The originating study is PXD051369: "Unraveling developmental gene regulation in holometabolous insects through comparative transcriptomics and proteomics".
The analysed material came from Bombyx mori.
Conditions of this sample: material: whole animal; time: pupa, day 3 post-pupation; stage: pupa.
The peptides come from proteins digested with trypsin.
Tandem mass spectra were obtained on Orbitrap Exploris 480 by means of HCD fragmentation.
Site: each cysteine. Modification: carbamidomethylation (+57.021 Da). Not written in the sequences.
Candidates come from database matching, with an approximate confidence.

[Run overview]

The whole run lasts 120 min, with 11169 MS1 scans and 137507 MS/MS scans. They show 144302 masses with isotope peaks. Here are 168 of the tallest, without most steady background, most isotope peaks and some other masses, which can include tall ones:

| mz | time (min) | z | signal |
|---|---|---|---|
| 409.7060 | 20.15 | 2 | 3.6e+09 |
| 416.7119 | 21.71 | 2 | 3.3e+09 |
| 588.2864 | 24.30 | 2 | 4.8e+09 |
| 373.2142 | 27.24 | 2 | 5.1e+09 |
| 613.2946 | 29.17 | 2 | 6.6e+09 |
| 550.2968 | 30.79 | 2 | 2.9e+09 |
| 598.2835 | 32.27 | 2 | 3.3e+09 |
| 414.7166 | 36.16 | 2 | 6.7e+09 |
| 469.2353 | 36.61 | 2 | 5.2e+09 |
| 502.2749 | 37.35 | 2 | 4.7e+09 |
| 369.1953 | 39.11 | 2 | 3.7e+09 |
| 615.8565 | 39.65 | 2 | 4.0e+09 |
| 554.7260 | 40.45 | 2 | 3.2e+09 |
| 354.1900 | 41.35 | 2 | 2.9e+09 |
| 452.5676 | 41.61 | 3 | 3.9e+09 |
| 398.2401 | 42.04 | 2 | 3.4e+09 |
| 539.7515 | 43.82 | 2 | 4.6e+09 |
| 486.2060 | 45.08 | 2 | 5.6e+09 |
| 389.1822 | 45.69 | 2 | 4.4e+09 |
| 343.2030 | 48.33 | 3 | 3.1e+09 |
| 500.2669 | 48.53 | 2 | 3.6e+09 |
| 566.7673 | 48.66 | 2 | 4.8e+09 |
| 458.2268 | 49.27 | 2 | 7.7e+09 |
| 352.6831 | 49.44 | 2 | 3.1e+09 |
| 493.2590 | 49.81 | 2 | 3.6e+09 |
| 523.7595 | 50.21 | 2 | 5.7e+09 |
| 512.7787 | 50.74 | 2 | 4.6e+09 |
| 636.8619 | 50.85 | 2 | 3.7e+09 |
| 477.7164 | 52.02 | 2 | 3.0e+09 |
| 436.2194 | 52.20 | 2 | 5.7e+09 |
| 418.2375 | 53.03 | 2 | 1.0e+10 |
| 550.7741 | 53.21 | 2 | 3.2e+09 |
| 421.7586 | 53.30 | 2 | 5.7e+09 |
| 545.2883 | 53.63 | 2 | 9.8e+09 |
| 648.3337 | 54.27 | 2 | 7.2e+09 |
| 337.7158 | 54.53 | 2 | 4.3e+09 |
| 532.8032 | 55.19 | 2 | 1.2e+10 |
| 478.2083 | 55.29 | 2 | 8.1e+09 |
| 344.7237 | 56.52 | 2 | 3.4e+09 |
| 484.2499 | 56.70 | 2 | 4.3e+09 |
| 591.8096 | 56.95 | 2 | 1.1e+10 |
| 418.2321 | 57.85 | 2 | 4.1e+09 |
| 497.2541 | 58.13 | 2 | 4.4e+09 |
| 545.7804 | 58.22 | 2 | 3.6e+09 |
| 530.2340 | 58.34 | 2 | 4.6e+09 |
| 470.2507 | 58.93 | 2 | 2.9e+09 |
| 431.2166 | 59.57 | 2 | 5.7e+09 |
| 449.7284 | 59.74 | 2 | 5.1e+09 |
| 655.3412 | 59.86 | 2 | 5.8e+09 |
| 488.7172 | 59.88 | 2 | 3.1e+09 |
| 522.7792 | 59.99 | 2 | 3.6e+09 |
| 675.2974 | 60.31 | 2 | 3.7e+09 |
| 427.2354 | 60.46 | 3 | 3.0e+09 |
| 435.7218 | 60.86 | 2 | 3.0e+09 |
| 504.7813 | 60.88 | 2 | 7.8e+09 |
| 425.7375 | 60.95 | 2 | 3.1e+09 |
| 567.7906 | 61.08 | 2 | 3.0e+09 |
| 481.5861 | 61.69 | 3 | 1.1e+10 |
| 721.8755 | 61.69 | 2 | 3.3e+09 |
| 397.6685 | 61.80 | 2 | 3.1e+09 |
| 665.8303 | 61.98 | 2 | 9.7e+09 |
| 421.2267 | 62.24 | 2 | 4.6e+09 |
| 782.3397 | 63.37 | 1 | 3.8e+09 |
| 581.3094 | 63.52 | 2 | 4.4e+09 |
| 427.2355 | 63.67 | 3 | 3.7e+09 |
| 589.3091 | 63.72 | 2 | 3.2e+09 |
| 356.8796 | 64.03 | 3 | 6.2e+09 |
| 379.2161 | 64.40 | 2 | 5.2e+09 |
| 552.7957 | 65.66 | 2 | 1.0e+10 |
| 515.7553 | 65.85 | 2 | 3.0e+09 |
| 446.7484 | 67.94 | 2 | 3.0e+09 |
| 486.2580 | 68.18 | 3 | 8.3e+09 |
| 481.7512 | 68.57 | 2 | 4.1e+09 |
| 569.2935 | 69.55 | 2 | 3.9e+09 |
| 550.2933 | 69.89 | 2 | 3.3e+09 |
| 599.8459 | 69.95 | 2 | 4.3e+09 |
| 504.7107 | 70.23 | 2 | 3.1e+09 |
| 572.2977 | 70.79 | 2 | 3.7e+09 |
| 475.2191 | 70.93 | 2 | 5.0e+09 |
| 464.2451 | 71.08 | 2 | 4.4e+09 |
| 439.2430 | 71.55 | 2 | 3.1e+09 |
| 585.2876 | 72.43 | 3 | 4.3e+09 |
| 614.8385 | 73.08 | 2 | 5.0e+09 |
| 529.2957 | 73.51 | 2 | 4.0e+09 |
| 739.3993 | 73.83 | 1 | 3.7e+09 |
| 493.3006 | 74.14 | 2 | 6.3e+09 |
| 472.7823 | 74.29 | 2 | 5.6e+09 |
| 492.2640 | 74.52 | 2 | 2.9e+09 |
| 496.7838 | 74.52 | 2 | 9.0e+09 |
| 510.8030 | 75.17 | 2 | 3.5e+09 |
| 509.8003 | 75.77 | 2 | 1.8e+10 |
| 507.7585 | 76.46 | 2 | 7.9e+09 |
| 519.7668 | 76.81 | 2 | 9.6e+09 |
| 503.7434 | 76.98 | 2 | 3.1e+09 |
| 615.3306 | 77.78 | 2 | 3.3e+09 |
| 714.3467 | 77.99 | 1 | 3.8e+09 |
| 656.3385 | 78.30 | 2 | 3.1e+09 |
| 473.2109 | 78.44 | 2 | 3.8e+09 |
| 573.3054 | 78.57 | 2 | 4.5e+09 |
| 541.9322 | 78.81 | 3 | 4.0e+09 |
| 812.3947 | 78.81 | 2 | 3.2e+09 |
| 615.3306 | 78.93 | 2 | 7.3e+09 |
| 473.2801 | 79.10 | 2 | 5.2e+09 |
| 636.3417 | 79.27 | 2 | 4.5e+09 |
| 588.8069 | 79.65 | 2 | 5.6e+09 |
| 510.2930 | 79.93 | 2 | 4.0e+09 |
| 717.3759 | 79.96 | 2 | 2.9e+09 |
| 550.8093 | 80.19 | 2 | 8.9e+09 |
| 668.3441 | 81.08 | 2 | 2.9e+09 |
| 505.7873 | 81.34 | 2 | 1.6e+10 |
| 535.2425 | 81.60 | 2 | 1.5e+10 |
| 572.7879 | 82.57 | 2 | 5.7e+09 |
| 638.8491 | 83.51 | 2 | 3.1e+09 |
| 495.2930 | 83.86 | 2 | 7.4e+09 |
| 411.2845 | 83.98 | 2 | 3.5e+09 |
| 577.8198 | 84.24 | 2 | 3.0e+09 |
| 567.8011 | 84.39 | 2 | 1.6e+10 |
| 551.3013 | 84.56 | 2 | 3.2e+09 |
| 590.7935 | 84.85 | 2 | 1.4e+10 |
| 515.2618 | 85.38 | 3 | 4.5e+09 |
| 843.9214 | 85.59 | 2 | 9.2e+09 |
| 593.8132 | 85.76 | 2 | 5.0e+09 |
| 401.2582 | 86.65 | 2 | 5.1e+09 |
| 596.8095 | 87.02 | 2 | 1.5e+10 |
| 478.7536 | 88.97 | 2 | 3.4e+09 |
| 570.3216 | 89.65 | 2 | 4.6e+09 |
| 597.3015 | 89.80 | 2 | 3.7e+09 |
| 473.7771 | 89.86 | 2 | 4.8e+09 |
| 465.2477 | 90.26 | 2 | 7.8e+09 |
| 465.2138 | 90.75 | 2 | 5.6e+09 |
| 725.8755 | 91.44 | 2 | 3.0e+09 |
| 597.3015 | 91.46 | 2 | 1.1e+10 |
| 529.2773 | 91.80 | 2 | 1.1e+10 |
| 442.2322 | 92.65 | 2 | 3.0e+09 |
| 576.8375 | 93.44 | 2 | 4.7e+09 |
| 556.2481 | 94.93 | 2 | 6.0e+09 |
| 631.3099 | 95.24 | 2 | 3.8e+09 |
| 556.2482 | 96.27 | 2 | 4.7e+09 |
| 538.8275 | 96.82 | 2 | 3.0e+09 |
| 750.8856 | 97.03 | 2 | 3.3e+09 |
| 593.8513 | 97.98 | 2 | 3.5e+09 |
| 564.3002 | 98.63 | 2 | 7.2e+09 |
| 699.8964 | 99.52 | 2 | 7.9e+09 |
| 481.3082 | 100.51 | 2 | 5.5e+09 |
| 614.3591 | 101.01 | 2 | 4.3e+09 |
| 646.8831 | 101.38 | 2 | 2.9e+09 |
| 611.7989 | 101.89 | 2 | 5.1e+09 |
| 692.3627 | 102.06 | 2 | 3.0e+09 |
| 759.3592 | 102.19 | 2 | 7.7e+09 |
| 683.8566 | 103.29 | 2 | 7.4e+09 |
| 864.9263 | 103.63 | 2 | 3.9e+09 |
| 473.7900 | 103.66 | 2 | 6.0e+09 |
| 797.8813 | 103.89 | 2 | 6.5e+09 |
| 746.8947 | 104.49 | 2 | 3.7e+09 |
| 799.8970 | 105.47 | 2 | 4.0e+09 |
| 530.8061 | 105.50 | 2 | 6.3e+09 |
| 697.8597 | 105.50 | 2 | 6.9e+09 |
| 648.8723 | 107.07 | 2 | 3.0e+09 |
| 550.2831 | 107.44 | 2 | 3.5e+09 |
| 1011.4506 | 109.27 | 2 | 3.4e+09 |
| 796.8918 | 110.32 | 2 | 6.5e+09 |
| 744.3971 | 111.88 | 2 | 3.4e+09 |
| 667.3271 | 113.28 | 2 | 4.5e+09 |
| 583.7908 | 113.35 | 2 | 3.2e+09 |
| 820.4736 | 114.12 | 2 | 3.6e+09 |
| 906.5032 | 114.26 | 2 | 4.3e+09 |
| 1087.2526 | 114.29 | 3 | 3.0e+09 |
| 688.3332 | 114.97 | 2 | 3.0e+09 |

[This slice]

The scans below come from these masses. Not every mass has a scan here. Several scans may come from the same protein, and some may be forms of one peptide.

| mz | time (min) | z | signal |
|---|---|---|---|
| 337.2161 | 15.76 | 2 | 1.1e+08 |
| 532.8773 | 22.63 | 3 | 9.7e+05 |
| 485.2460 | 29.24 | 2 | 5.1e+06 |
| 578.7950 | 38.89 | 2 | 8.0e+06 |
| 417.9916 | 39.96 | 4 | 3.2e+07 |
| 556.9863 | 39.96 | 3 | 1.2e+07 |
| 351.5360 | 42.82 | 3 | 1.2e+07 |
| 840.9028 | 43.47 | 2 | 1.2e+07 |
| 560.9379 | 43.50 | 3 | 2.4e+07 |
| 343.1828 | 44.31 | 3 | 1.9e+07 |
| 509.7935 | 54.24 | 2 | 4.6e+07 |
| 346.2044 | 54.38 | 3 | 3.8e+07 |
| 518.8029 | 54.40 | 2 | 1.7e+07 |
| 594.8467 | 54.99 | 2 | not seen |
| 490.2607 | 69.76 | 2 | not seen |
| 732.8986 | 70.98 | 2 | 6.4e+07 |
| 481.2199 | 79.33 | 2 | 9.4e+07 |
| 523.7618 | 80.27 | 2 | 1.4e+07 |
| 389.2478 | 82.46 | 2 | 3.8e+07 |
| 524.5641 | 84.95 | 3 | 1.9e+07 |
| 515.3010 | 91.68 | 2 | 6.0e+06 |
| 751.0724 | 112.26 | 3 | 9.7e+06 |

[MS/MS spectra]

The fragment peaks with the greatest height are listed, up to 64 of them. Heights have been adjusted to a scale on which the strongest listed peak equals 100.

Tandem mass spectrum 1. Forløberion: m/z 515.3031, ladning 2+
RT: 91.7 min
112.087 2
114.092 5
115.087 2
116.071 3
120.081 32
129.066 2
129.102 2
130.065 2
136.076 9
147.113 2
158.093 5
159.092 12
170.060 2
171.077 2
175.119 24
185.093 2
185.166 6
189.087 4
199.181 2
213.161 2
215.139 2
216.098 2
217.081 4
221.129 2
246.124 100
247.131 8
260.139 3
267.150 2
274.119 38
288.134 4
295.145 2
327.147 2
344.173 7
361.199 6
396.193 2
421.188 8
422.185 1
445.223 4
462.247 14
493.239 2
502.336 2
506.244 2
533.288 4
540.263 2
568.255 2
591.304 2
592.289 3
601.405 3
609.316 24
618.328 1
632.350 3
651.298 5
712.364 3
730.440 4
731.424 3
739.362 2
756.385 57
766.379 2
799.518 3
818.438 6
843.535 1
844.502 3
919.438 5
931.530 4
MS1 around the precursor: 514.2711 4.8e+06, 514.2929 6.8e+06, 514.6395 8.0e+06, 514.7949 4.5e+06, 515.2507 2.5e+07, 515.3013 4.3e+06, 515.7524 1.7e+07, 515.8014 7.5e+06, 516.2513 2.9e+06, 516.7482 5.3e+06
Fragment ions:
175.119	y1
502.336	y4
601.405	y5
843.535	y7
158.093	y1-NH3
112.087	imm R-NH3
Best hit: DALEVLITR (90%)
Protein: RAVE complex protein Rav1 C-terminal domain-containing protein (A0A8R2M7L0)

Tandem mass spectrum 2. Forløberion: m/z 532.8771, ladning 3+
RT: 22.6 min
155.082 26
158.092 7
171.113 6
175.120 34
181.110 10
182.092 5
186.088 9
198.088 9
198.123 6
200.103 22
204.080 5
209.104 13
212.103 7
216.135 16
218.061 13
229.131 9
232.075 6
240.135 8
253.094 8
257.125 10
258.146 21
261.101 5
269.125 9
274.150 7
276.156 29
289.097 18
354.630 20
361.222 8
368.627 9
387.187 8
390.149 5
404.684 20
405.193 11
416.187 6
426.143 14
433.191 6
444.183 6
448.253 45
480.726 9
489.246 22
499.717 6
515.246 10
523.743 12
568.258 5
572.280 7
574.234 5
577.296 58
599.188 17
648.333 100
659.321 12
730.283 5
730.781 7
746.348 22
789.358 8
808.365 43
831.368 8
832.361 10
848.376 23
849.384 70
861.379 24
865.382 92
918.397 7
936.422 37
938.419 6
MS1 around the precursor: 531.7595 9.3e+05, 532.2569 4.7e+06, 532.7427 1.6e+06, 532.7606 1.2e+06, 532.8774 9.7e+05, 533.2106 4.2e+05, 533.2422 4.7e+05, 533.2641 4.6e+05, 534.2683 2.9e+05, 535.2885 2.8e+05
Fragment ions:
175.120	y1
572.280	y4
659.321	y5
746.348	y6
861.379	y7
499.717	y8 2+
730.283	y12 2+
209.104	b2
599.188	b5
368.627	b6 2+
426.143	b7 2+
158.092	y1-NH3
229.131	y2-NH3
181.110	a2
730.781	y12 2+ isotope
Best hit: HACDDHDSSYYAR (99%)
Protein: coproporphyrinogen oxidase (692932, A0A8R2R9N0)
Probably mixed in: GAAGCAESSVR, 2+, precursor 532.74. Ions: b3 200.103, b4 257.125, y3 361.222, y4 448.253, y5 577.296, y6 648.333, y7 808.365, y8 865.382, y9 936.422

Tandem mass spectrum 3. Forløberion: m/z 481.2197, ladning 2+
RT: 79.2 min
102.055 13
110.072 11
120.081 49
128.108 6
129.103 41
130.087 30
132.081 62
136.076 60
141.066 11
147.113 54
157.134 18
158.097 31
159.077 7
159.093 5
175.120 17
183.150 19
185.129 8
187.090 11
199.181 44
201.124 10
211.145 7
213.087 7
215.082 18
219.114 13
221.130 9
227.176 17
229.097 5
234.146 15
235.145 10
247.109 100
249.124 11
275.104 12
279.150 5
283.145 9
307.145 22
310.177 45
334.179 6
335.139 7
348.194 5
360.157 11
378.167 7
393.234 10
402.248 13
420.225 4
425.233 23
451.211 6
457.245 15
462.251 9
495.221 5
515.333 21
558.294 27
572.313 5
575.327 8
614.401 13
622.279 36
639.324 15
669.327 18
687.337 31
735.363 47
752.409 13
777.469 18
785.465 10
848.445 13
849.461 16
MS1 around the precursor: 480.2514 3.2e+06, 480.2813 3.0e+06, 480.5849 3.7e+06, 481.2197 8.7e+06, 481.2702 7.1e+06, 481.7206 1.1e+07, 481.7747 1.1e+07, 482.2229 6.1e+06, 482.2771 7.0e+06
Fragment ions:
147.113	y1
310.177	y2
457.245	y3
247.109	b2
129.103	y1-H2O
130.087	y1-NH3
229.097	b2-H2O
219.114	a2
102.055	imm E
120.081	imm F
136.076	imm Y
Best hit: VM(ox)EEFYK (45%) or none of these (55%)
Protein: Dynein axonemal assembly factor 1 homolog (A0A8R2M9T1), if the peptide is right
Probably mixed in: IPLTM(ox)LMK, 2+, precursor 481.77. Ions: b2 211.145, b5 572.313, y5 639.324, y6 752.409, y7 849.461

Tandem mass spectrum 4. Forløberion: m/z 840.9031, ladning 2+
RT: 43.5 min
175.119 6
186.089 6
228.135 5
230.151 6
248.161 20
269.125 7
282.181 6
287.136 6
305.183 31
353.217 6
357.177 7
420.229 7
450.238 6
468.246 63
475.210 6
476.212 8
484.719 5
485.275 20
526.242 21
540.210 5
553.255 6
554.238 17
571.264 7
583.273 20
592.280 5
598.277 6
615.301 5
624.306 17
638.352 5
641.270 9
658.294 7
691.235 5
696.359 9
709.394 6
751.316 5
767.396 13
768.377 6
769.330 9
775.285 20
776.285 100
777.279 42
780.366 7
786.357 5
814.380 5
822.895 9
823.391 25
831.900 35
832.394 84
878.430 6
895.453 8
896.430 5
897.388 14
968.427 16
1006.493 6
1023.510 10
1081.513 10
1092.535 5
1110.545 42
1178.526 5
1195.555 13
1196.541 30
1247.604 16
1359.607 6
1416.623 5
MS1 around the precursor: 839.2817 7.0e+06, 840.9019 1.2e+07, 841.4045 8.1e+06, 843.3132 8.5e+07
Fragment ions:
248.161	y2
305.183	y3
468.246	y4
583.273	y5
696.359	y6
767.396	y7
895.453	y8
1023.510	y9
1110.545	y10
1247.604	y11
624.306	y11 2+
186.089	b2
287.136	b3
571.264	b5
658.294	b6
786.357	b7
230.151	y2-H2O
450.238	y4-H2O
878.430	y8-NH3
1006.493	y9-NH3
1092.535	y10-H2O
615.301	y11-H2O 2+
269.125	b3-H2O
553.255	b5-H2O
554.238	b5-NH3
641.270	b6-NH3
769.330	b7-NH3
897.388	b8-NH3
968.427	b9-NH3
484.719	b9-NH3 2+
1081.513	b10-NH3
1195.555	b11-H2O
1196.541	b11-NH3
598.277	b11-H2O 2+
1359.607	b12-NH3
1416.623	b13-NH3
831.900	precursor-H2O 2+
832.394	precursor-NH3 2+
Best hit: QGTFHSQQALDYGTK (99%)
Protein: Succinate--CoA ligase [ADP/GDP-forming] subunit alpha, mitochondrial (101739881, A0A8R2HNR7)

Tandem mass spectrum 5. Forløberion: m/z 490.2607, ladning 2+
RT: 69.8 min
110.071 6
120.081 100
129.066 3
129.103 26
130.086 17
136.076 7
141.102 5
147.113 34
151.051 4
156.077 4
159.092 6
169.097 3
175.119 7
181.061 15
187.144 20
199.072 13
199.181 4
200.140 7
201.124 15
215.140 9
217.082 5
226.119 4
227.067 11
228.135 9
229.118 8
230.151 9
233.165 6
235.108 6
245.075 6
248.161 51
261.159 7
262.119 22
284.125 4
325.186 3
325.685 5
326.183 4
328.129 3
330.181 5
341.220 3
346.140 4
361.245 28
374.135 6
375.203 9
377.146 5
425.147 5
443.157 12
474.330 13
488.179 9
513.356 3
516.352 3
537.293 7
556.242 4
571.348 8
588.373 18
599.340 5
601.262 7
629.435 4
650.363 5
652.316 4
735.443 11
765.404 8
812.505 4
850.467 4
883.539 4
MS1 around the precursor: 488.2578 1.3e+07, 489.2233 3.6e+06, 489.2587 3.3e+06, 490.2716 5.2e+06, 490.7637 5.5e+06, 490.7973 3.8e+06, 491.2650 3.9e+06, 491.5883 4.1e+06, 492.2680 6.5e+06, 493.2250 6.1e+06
Fragment ions: no assignments
Best hit: unidentified

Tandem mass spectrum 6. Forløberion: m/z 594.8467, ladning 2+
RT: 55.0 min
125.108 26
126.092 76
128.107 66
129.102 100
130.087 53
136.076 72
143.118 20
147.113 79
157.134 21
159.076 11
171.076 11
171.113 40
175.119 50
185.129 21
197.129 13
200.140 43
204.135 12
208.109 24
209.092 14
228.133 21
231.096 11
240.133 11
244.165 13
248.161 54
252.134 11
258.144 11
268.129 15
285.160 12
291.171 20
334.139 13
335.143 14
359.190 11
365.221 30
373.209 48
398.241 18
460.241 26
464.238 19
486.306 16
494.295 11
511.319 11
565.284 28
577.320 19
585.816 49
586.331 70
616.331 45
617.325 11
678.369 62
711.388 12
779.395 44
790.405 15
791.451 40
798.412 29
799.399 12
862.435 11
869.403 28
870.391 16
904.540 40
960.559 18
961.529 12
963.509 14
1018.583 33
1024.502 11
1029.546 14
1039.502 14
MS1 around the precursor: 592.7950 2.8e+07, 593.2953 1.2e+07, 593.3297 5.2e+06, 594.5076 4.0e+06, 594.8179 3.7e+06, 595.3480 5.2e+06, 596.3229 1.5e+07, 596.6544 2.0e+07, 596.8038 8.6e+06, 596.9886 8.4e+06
Fragment ions:
147.113	y1
248.161	y2
464.238	y4
565.284	y5
678.369	y6
791.451	y7
904.540	y8
1018.583	y9
171.113	b1
285.160	b2
398.241	b3
511.319	b4
129.102	y1-H2O
130.087	y1-NH3
359.190	y3-H2O
268.129	b2-NH3
494.295	b4-NH3
143.118	a1
586.331	precursor-NH3 2+
Best hit: (ac)-KNLILTSETK (90%)
Protein: Succinate--CoA ligase [ADP/GDP-forming] subunit alpha, mitochondrial (101739881, A0A8R2HNR7)

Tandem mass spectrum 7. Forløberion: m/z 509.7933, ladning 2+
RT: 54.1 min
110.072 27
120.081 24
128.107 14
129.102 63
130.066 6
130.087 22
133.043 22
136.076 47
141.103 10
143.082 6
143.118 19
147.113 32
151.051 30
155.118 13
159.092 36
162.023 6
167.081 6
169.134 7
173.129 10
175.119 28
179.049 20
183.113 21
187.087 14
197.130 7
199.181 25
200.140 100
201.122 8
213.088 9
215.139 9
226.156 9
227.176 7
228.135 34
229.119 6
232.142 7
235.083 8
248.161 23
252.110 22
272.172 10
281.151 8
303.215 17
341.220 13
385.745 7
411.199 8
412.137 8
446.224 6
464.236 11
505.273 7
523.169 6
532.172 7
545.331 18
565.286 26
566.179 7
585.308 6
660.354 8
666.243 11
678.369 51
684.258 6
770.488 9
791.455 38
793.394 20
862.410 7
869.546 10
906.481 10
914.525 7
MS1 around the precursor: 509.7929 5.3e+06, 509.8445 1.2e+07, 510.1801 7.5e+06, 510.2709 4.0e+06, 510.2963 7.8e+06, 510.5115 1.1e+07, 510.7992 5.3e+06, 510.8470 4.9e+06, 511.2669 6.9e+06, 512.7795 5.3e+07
Compared with scan 6, this peptide measures about 170.11 Da lighter. The peaks in common include scan 6's y1, y2, y4, y5, y6 and y7. Shifted by that mass: that scan's b3 to 228.135 (b2 here), b4 to 341.220 (b3 here).
Fragment ions:
147.113	y1
248.161	y2
464.236	y4
565.286	y5
678.369	y6
791.455	y7
228.135	b2
341.220	b3
129.102	y1-H2O
130.087	y1-NH3
446.224	y4-H2O
660.354	y6-H2O
200.140	a2
Best hit: NLILTSETK (99%)
Protein: Succinate--CoA ligase [ADP/GDP-forming] subunit alpha, mitochondrial (101739881, A0A8R2HNR7)

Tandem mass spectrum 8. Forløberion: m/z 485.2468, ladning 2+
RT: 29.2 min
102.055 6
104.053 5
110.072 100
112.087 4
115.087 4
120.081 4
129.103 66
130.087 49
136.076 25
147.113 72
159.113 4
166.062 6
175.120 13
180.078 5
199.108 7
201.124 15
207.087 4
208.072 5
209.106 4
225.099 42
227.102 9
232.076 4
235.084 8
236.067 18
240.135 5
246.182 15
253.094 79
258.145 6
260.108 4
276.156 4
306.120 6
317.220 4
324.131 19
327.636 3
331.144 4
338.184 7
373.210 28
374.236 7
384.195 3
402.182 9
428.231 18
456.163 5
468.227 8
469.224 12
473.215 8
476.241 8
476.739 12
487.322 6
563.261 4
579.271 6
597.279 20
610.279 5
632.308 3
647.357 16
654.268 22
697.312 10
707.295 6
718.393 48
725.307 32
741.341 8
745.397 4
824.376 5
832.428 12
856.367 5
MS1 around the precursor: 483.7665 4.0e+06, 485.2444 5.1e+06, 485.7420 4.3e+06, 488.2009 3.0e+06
Fragment ions:
147.113	y1
276.156	y2
373.210	y3
632.308	y5
745.397	y6
832.428	y7
225.099	b2
338.184	b3
469.224	b4
597.279	b5
129.103	y1-H2O
130.087	y1-NH3
258.145	y2-H2O
207.087	b2-H2O
579.271	b5-H2O
476.241	precursor-H2O 2+
199.108	PE-CO internal
201.124	SL internal
227.102	PE internal
260.108	MQ internal
102.055	imm E
104.053	imm M
110.072	imm H
Best hit: HSLMQPEK (99%)
Protein: TNFSF13 (100862756, E9JEJ1)

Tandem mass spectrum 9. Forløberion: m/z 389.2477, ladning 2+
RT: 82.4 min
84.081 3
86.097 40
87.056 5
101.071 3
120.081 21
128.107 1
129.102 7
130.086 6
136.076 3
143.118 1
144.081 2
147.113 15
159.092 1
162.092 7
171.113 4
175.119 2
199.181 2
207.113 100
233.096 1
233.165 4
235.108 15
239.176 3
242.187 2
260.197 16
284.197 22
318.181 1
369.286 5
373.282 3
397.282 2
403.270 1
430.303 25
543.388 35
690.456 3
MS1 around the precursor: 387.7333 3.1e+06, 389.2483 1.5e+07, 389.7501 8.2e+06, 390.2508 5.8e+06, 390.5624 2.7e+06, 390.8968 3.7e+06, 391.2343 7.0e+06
Fragment ions:
147.113	y1
260.197	y2
373.282	y3
430.303	y4
543.388	y5
690.456	y6
235.108	b2
129.102	y1-H2O
130.086	y1-NH3
242.187	y2-H2O
207.113	a2
143.118	IG-CO internal
171.113	IG internal
284.197	IGL internal
318.181	FIG internal
397.282	IGLI internal
84.081	imm K-NH3
86.097	imm L/I
120.081	imm F
Best hit: SFIGLIK (98%)
Protein: TNFSF13 (100862756, E9JEJ1)

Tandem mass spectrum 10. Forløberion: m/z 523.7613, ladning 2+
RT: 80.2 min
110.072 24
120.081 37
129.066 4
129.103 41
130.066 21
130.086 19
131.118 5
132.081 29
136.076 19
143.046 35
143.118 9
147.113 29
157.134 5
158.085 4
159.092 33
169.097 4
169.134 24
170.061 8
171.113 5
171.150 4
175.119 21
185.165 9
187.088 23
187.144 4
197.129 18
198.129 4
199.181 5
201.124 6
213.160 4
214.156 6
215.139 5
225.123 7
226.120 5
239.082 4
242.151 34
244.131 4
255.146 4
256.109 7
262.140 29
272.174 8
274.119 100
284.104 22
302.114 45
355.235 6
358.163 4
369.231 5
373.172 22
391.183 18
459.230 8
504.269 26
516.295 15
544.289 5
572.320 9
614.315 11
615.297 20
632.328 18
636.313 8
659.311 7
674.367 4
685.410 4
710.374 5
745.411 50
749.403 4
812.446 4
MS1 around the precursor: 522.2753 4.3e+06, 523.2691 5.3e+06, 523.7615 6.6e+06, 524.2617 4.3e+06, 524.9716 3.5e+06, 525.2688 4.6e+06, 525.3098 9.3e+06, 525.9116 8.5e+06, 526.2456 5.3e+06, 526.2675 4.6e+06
Fragment ions:
147.113	y1
262.140	y2
391.183	y3
504.269	y4
632.328	y5
745.411	y6
302.114	b2
129.103	y1-H2O
130.086	y1-NH3
244.131	y2-H2O
373.172	y3-H2O
614.315	y5-H2O
615.297	y5-NH3
284.104	b2-H2O
274.119	a2
214.156	LQ-CO internal
242.151	LQ internal
355.235	LQI internal
358.163	IED internal
159.092	imm W
Best hit: DWLQIEDK (99%)
Protein: coproporphyrinogen oxidase (692932, A0A8R2R9N0)

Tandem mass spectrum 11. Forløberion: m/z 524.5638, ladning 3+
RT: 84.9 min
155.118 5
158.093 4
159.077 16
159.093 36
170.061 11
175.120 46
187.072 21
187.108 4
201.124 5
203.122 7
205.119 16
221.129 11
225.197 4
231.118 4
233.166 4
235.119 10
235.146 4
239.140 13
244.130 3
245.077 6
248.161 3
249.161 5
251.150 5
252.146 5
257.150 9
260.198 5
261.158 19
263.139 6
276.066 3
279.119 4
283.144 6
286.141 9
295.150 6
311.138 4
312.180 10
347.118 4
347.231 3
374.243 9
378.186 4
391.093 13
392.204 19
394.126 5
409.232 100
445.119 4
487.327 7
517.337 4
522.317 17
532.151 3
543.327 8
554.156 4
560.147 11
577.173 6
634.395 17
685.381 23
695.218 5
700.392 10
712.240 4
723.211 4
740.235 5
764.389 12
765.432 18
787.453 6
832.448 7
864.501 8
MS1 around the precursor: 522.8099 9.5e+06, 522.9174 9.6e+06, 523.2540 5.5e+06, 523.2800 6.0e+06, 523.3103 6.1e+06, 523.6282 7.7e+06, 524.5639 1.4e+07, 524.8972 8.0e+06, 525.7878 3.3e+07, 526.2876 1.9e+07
Fragment ions:
175.120	y1
312.180	y2
409.232	y3
205.119	y3 2+
522.317	y4
685.381	y5
832.448	y6
347.118	b2
577.173	b4
740.235	b5
158.093	y1-NH3
295.150	y2-NH3
392.204	y3-NH3
712.240	a5
235.119	PH internal
276.066	CD internal
283.144	YF-CO internal
311.138	YF internal
391.093	CDD internal
394.126	DDY internal
554.156	CDDY internal
159.093	imm W
Best hit: WCDDYFYIPHR (99%)
Protein: coproporphyrinogen oxidase (692932, A0A8R2R9N0)

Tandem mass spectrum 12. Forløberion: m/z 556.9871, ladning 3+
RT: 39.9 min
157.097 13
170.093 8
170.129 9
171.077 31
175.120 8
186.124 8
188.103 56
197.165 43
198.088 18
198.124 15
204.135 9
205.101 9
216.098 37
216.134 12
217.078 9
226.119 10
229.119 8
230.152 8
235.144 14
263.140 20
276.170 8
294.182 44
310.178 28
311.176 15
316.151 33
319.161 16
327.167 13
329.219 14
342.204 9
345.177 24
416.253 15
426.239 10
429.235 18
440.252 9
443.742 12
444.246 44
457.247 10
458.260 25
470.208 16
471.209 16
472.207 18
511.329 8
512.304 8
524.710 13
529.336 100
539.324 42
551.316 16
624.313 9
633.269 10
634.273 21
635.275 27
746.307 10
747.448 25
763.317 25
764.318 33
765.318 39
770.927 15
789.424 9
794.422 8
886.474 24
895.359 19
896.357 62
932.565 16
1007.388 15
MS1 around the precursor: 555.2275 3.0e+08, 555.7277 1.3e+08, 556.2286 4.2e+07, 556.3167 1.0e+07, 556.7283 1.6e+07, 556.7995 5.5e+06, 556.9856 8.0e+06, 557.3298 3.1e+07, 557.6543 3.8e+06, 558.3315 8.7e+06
Fragment ions:
551.316	y5
276.170	y5 2+
747.448	y7
932.565	y9
770.927	y15 2+
624.313	b6
794.422	b8
329.219	y3-H2O
Best hit: KAGTEHLGKPVFGTVK (90%)
Protein: Succinate--CoA ligase [ADP/GDP-forming] subunit alpha, mitochondrial (101739881, A0A8R2HNR7)

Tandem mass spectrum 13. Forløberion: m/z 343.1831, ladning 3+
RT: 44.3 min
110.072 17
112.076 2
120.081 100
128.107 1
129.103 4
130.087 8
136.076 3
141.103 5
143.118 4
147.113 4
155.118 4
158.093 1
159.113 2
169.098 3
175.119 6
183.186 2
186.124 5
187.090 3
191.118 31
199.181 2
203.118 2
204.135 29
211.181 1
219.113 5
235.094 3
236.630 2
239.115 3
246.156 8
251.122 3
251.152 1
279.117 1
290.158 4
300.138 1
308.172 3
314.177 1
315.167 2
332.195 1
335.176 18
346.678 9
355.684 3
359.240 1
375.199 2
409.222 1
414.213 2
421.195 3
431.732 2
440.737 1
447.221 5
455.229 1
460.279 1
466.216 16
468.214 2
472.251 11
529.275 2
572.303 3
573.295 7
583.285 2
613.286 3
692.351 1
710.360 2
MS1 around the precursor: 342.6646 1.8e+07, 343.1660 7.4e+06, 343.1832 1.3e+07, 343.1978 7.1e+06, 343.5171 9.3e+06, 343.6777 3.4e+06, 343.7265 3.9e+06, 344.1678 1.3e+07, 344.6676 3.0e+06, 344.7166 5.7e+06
Fragment ions:
175.119	y1
246.156	y2
375.199	y3
472.251	y4
236.630	y4 2+
573.295	y5
710.360	y6
355.684	y6 2+
440.737	y8 2+
158.093	y1-NH3
455.229	y4-NH3
692.351	y6-H2O
346.678	y6-H2O 2+
431.732	y8-H2O 2+
239.115	HT internal
251.152	LH internal
308.172	GLH internal
409.222	GLHT internal
110.072	imm H
120.081	imm F
Best hit: FGLHTPEAR (99%)
Protein: coproporphyrinogen oxidase (692932, A0A8R2R9N0)

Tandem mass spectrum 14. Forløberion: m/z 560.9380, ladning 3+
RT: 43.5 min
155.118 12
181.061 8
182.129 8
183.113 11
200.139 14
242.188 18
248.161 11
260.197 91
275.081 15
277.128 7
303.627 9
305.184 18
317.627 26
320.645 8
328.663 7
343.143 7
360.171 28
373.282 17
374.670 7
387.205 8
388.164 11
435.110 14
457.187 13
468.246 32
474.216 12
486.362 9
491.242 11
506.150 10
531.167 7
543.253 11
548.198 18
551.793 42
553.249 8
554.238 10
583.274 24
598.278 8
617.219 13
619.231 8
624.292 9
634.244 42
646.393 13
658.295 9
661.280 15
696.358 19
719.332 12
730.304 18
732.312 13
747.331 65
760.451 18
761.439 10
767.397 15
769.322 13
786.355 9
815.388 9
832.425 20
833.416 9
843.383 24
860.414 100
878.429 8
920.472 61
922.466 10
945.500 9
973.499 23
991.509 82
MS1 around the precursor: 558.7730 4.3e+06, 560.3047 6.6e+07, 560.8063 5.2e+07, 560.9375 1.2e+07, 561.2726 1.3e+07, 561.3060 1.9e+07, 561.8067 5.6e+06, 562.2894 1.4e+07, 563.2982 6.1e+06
Same neutral mass as scan 4, at another charge and at about the same time. Recurring here: scan 4's b6, b7, y2, y3, y4, y5, y6 and y7.
Fragment ions:
248.161	y2
305.184	y3
468.246	y4
583.274	y5
696.358	y6
767.397	y7
658.295	b6
786.355	b7
878.429	y8-NH3
553.249	b5-H2O
554.238	b5-NH3
277.128	b5-H2O 2+
320.645	b6-H2O 2+
769.322	b7-NH3
598.278	b11-H2O 2+
Best hit: QGTFHSQQALDYGTK (99%)
Protein: Succinate--CoA ligase [ADP/GDP-forming] subunit alpha, mitochondrial (101739881, A0A8R2HNR7)
Probably mixed in: KACNCLLLK, 2+, precursor 560.31. Ions: b2 200.139, y2 260.197, b3 360.171, y3 373.282, b4 474.216, b5 634.244, y5 646.393, b6 747.331, b7 860.414, y7 920.472, b8 973.499, y8 991.509

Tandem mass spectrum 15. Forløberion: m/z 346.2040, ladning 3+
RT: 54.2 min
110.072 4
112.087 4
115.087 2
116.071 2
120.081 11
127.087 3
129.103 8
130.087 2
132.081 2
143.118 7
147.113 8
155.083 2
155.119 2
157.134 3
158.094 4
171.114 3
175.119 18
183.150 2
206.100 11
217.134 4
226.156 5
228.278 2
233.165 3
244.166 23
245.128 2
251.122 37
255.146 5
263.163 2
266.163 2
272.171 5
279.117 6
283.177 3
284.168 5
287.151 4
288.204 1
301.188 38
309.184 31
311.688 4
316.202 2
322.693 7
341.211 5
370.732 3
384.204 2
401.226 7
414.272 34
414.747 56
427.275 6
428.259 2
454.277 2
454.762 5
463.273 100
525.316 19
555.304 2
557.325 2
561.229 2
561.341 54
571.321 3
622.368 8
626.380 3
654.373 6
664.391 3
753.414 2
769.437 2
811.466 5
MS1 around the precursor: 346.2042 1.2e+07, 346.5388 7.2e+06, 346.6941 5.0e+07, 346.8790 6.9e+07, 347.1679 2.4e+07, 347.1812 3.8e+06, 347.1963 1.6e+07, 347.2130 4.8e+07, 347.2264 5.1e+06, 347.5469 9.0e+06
Fragment ions:
147.113	y1
284.168	y2
454.277	y4
525.316	y5
263.163	y5 2+
622.368	y6
311.688	y6 2+
753.414	y7
171.114	b2
654.373	b7
129.103	y1-H2O
130.087	y1-NH3
266.163	y2-H2O
143.118	a2
110.072	imm H
Best hit: IGIMPAAVHK (90%)
Protein: Succinate--CoA ligase [ADP/GDP-forming] subunit alpha, mitochondrial (101739881, A0A8R2HNR7)

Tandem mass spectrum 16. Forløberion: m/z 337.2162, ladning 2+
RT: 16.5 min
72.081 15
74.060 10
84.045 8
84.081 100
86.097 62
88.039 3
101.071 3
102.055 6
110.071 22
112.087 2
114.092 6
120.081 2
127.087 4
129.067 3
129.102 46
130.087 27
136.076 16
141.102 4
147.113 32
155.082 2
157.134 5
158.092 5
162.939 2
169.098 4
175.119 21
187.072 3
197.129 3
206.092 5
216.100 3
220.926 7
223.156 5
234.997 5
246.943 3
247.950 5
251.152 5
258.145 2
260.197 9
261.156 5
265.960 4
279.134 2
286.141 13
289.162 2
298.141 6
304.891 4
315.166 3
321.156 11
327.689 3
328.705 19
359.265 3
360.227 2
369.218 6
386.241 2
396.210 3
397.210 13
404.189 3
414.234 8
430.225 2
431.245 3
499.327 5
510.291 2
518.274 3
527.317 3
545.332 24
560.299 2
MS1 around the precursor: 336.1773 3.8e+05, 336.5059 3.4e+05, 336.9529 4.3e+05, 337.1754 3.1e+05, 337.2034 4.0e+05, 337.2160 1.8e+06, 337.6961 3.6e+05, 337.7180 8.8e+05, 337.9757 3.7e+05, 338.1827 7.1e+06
Fragment ions:
147.113	y1
260.197	y2
359.265	y3
129.067	b2
216.100	b3
315.166	b4
414.234	b5
527.317	b6
129.102	y1-H2O
130.087	y1-NH3
101.071	a2
386.241	a5
499.327	a6
328.705	precursor-NH3 2+
258.145	ASV internal
72.081	imm V
84.081	imm K-NH3
86.097	imm L/I
Best hit: GASVVLK (30%) or none of these (70%)
Protein: RAVE complex protein Rav1 C-terminal domain-containing protein (A0A8R2M7L0), if the peptide is right

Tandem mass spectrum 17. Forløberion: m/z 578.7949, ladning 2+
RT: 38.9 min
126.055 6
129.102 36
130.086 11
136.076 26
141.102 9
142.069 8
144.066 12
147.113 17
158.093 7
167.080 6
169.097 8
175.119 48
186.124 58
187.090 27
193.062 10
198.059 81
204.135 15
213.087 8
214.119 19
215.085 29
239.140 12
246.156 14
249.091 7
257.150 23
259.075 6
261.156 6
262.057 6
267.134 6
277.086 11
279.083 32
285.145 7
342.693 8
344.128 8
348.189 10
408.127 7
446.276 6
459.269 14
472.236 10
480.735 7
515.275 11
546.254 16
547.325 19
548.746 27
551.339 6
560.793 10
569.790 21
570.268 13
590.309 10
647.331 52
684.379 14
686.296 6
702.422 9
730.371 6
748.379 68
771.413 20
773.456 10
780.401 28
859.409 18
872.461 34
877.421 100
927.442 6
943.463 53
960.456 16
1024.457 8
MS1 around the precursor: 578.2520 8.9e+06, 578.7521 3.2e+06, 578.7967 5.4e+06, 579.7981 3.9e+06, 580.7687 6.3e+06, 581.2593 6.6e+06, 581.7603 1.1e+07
Fragment ions:
147.113	y1
204.135	y2
261.156	y3
348.189	y4
702.422	y8
773.456	y9
129.102	y1-H2O
130.086	y1-NH3
186.124	y2-H2O
569.790	precursor-H2O 2+
Best hit: (ac)-M(ox)GHAGAIISGGK (35%) or NVYGGDFTKR (20%) or none of these (45%)
The fragments do not clearly separate these candidates.
Protein: Succinate--CoA ligase [ADP/GDP-forming] subunit alpha, mitochondrial (101739881, A0A8R2HNR7), if the peptide is right

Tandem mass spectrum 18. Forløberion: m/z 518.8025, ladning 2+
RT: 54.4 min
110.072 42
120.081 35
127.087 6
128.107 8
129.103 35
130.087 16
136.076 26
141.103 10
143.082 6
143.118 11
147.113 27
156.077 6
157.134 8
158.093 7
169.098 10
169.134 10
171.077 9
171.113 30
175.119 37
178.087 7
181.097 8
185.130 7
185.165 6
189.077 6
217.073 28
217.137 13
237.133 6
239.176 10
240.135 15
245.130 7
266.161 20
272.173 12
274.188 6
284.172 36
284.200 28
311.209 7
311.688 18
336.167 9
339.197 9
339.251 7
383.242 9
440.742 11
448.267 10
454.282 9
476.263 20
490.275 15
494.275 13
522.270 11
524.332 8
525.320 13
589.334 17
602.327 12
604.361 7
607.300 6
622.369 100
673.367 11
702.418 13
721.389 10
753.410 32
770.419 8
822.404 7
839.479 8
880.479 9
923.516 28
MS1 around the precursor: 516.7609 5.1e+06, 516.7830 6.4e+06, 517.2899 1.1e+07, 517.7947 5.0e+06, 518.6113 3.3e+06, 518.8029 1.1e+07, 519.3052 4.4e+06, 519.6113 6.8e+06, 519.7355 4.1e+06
Same neutral mass as scan 15, at another charge and at about the same time. Shared peaks include scan 15's b2, y1, y2, y4, y5, y6, y6 2+ and y7.
Fragment ions:
147.113	y1
284.172	y2
383.242	y3
454.282	y4
525.320	y5
622.369	y6
311.688	y6 2+
753.410	y7
923.516	y9
171.113	b2
284.200	b3
129.103	y1-H2O
130.087	y1-NH3
266.161	y2-H2O
143.118	a2
141.103	PA-CO internal
169.098	PA internal
217.137	IM-CO internal
237.133	VH internal
240.135	PAA internal
245.130	IM internal
476.263	PAAVH internal
110.072	imm H
Best hit: IGIMPAAVHK (99%)
Protein: Succinate--CoA ligase [ADP/GDP-forming] subunit alpha, mitochondrial (101739881, A0A8R2HNR7)
Probably mixed in: AAEHLPPAPADAVAAR, 3+, precursor 519.61. Ions: b2 143.082, y1 175.119, b5 522.270, y6 602.327, y7 673.367, y8 770.419

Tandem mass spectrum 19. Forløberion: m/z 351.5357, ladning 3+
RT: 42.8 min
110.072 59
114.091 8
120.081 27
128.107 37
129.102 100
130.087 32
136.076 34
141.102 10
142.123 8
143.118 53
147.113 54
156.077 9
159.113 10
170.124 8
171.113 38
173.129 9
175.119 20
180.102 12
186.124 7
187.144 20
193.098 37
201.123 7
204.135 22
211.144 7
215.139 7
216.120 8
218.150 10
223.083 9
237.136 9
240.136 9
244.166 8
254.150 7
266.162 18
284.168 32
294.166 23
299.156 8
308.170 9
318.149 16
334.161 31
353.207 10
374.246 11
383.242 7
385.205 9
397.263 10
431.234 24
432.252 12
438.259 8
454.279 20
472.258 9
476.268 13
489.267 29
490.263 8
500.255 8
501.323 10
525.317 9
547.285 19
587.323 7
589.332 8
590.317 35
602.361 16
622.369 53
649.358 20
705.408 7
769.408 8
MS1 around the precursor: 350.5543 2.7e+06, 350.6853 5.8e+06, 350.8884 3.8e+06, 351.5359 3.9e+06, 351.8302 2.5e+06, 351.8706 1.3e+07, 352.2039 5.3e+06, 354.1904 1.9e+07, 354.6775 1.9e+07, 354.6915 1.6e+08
Against scan 18, this peptide measures about 15.99 Da heavier. The peaks in common include scan 18's b2, y1, y3, y4, y5 and y6. Moved by the same mass: scan 18's y7 to 769.408.
Fragment ions:
147.113	y1
383.242	y3
454.279	y4
525.317	y5
622.369	y6
769.408	y7
385.205	y7 2+
171.113	b2
431.234	b4
129.102	y1-H2O
130.087	y1-NH3
266.162	y2-H2O
705.408	y7-CH4SO
353.207	y7-CH4SO 2+
143.118	a2
240.136	PAA internal
308.170	AVH internal
318.149	GIM(ox) internal
110.072	imm H
Best hit: IGIM(ox)PAAVHK (99%)
Protein: Succinate--CoA ligase [ADP/GDP-forming] subunit alpha, mitochondrial (101739881, A0A8R2HNR7)

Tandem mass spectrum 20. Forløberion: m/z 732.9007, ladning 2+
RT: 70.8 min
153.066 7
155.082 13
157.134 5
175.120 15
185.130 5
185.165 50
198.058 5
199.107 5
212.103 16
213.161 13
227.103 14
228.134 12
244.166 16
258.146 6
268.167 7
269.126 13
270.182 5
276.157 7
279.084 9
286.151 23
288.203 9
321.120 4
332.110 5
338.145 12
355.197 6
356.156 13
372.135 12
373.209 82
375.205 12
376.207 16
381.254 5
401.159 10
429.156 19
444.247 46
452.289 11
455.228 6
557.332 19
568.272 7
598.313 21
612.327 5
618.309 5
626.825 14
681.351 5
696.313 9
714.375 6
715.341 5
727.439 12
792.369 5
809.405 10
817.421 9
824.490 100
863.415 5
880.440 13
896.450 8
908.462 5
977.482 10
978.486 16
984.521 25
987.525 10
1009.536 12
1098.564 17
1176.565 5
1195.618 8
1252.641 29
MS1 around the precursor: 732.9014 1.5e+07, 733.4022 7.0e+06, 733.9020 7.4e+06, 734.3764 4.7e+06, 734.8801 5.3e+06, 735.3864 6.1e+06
Fragment ions:
276.157	y2
373.209	y3
444.247	y4
557.332	y5
727.439	y7
824.490	y8
984.521	y9
1098.564	y10
1195.618	y11
598.313	y11 2+
1252.641	y12
626.825	y12 2+
213.161	b2
270.182	b3
908.462	b9
258.146	y2-H2O
355.197	y3-H2O
618.309	y12-NH3 2+
185.165	a2
155.082	GP internal
157.134	IA-CO internal
185.130	IA internal
199.107	PE-CO internal
212.103	PN internal
227.103	PE internal
268.167	PGI internal
269.126	GPN internal
372.135	PNC internal
381.254	PGII internal
429.156	GPNC internal
452.289	PGIIA internal
Best hit: LVGPNCPGIIAPEK (99%)
Protein: Succinate--CoA ligase [ADP/GDP-forming] subunit alpha, mitochondrial (101739881, A0A8R2HNR7)

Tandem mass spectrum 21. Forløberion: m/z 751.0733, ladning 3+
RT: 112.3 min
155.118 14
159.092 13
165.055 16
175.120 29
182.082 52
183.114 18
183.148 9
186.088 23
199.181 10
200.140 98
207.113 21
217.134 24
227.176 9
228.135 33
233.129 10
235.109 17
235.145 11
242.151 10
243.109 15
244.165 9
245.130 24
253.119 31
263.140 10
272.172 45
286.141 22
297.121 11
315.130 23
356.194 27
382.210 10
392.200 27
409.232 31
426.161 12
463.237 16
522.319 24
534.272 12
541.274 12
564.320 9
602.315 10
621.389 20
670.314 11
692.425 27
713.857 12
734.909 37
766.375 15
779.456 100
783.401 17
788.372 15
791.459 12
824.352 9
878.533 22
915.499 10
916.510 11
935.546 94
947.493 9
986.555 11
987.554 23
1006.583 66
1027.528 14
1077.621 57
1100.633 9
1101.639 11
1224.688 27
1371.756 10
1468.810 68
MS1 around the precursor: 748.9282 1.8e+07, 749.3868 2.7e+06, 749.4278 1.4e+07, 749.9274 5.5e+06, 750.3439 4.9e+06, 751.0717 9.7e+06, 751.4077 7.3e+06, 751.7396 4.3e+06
Fragment ions:
175.120	y1
272.172	y2
409.232	y3
522.319	y4
621.389	y5
692.425	y6
779.456	y7
935.546	y9
1006.583	y10
1077.621	y11
1224.688	y12
1371.756	y13
1468.810	y14
734.909	y14 2+
791.459	y15 2+
228.135	b2
356.194	b3
541.274	b5
670.314	b6
783.401	b7
1027.528	b9
766.375	b7-NH3
200.140	a2
186.088	NA internal
217.134	PF-CO internal
242.151	LQ internal
243.109	QN internal
245.130	PF internal
297.121	NAE-H2O internal
315.130	NAE internal
392.200	PFF internal
463.237	PFFA internal
534.272	PFFAA internal
Best hit: NLQNAELPFFAAGVSAVIHPR (99%)
Protein: coproporphyrinogen oxidase (692932, A0A8R2R9N0)

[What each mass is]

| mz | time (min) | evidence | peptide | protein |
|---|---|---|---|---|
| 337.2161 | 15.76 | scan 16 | GASVVLK (only a guess) | RAVE complex protein Rav1 C-terminal domain-containing protein (A0A8R2M7L0), if the peptide is right |
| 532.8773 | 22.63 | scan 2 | HACDDHDSSYYAR | coproporphyrinogen oxidase (A0A8R2R9N0) |
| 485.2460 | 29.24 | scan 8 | HSLMQPEK | TNFSF13 (E9JEJ1) |
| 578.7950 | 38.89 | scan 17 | (ac)-M(ox)GHAGAIISGGK (only a guess) | Succinate--CoA ligase [ADP/GDP-forming] subunit alpha, mitochondrial (A0A8R2HNR7), if the peptide is right |
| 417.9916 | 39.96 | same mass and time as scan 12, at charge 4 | KAGTEHLGKPVFGTVK | Succinate--CoA ligase [ADP/GDP-forming] subunit alpha, mitochondrial (A0A8R2HNR7) |
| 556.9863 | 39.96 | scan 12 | KAGTEHLGKPVFGTVK | Succinate--CoA ligase [ADP/GDP-forming] subunit alpha, mitochondrial (A0A8R2HNR7) |
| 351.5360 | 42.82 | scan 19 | IGIM(ox)PAAVHK | Succinate--CoA ligase [ADP/GDP-forming] subunit alpha, mitochondrial (A0A8R2HNR7) |
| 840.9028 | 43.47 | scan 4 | QGTFHSQQALDYGTK | Succinate--CoA ligase [ADP/GDP-forming] subunit alpha, mitochondrial (A0A8R2HNR7) |
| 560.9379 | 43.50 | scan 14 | QGTFHSQQALDYGTK | Succinate--CoA ligase [ADP/GDP-forming] subunit alpha, mitochondrial (A0A8R2HNR7) |
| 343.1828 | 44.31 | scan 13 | FGLHTPEAR | coproporphyrinogen oxidase (A0A8R2R9N0) |
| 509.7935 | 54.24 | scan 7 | NLILTSETK | Succinate--CoA ligase [ADP/GDP-forming] subunit alpha, mitochondrial (A0A8R2HNR7) |
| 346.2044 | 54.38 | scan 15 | IGIMPAAVHK | Succinate--CoA ligase [ADP/GDP-forming] subunit alpha, mitochondrial (A0A8R2HNR7) |
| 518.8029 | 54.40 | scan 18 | IGIMPAAVHK | Succinate--CoA ligase [ADP/GDP-forming] subunit alpha, mitochondrial (A0A8R2HNR7) |
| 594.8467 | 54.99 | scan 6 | (ac)-KNLILTSETK | Succinate--CoA ligase [ADP/GDP-forming] subunit alpha, mitochondrial (A0A8R2HNR7) |
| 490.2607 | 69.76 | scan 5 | unknown | - |
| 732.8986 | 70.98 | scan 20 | LVGPNCPGIIAPEK | Succinate--CoA ligase [ADP/GDP-forming] subunit alpha, mitochondrial (A0A8R2HNR7) |
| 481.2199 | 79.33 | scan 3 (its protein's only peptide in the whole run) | VM(ox)EEFYK (only a guess) | Dynein axonemal assembly factor 1 homolog (A0A8R2M9T1), if the peptide is right (rests on one peptide) |
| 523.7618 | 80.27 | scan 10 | DWLQIEDK | coproporphyrinogen oxidase (A0A8R2R9N0) |
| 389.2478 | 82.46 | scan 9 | SFIGLIK | TNFSF13 (E9JEJ1) |
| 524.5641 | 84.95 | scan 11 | WCDDYFYIPHR | coproporphyrinogen oxidase (A0A8R2R9N0) |
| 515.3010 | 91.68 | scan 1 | DALEVLITR | RAVE complex protein Rav1 C-terminal domain-containing protein (A0A8R2M7L0) |
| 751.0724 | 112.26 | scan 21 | NLQNAELPFFAAGVSAVIHPR | coproporphyrinogen oxidase (A0A8R2R9N0) |

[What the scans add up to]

- Scans 2, 10, 11, 13 and 21: 5 peptides of coproporphyrinogen oxidase (692932, A0A8R2R9N0). These scans cover residues 181-201, 252-264, 268-278, 355-363 and 401-408 of its 413 residues.
- Scans 4, 6, 7, 12, 14, 15, 18, 19 and 20: 6 peptides of Succinate--CoA ligase [ADP/GDP-forming] subunit alpha, mitochondrial (101739881, A0A8R2HNR7). These scans cover residues 33-42, 52-66, 75-90, 152-165 and 168-177 of its 334 residues. Scan 17 may belong here too.
- Scans 8 and 9: 2 peptides of TNFSF13 (100862756, E9JEJ1). These scans cover residues 138-152 of its 163 residues.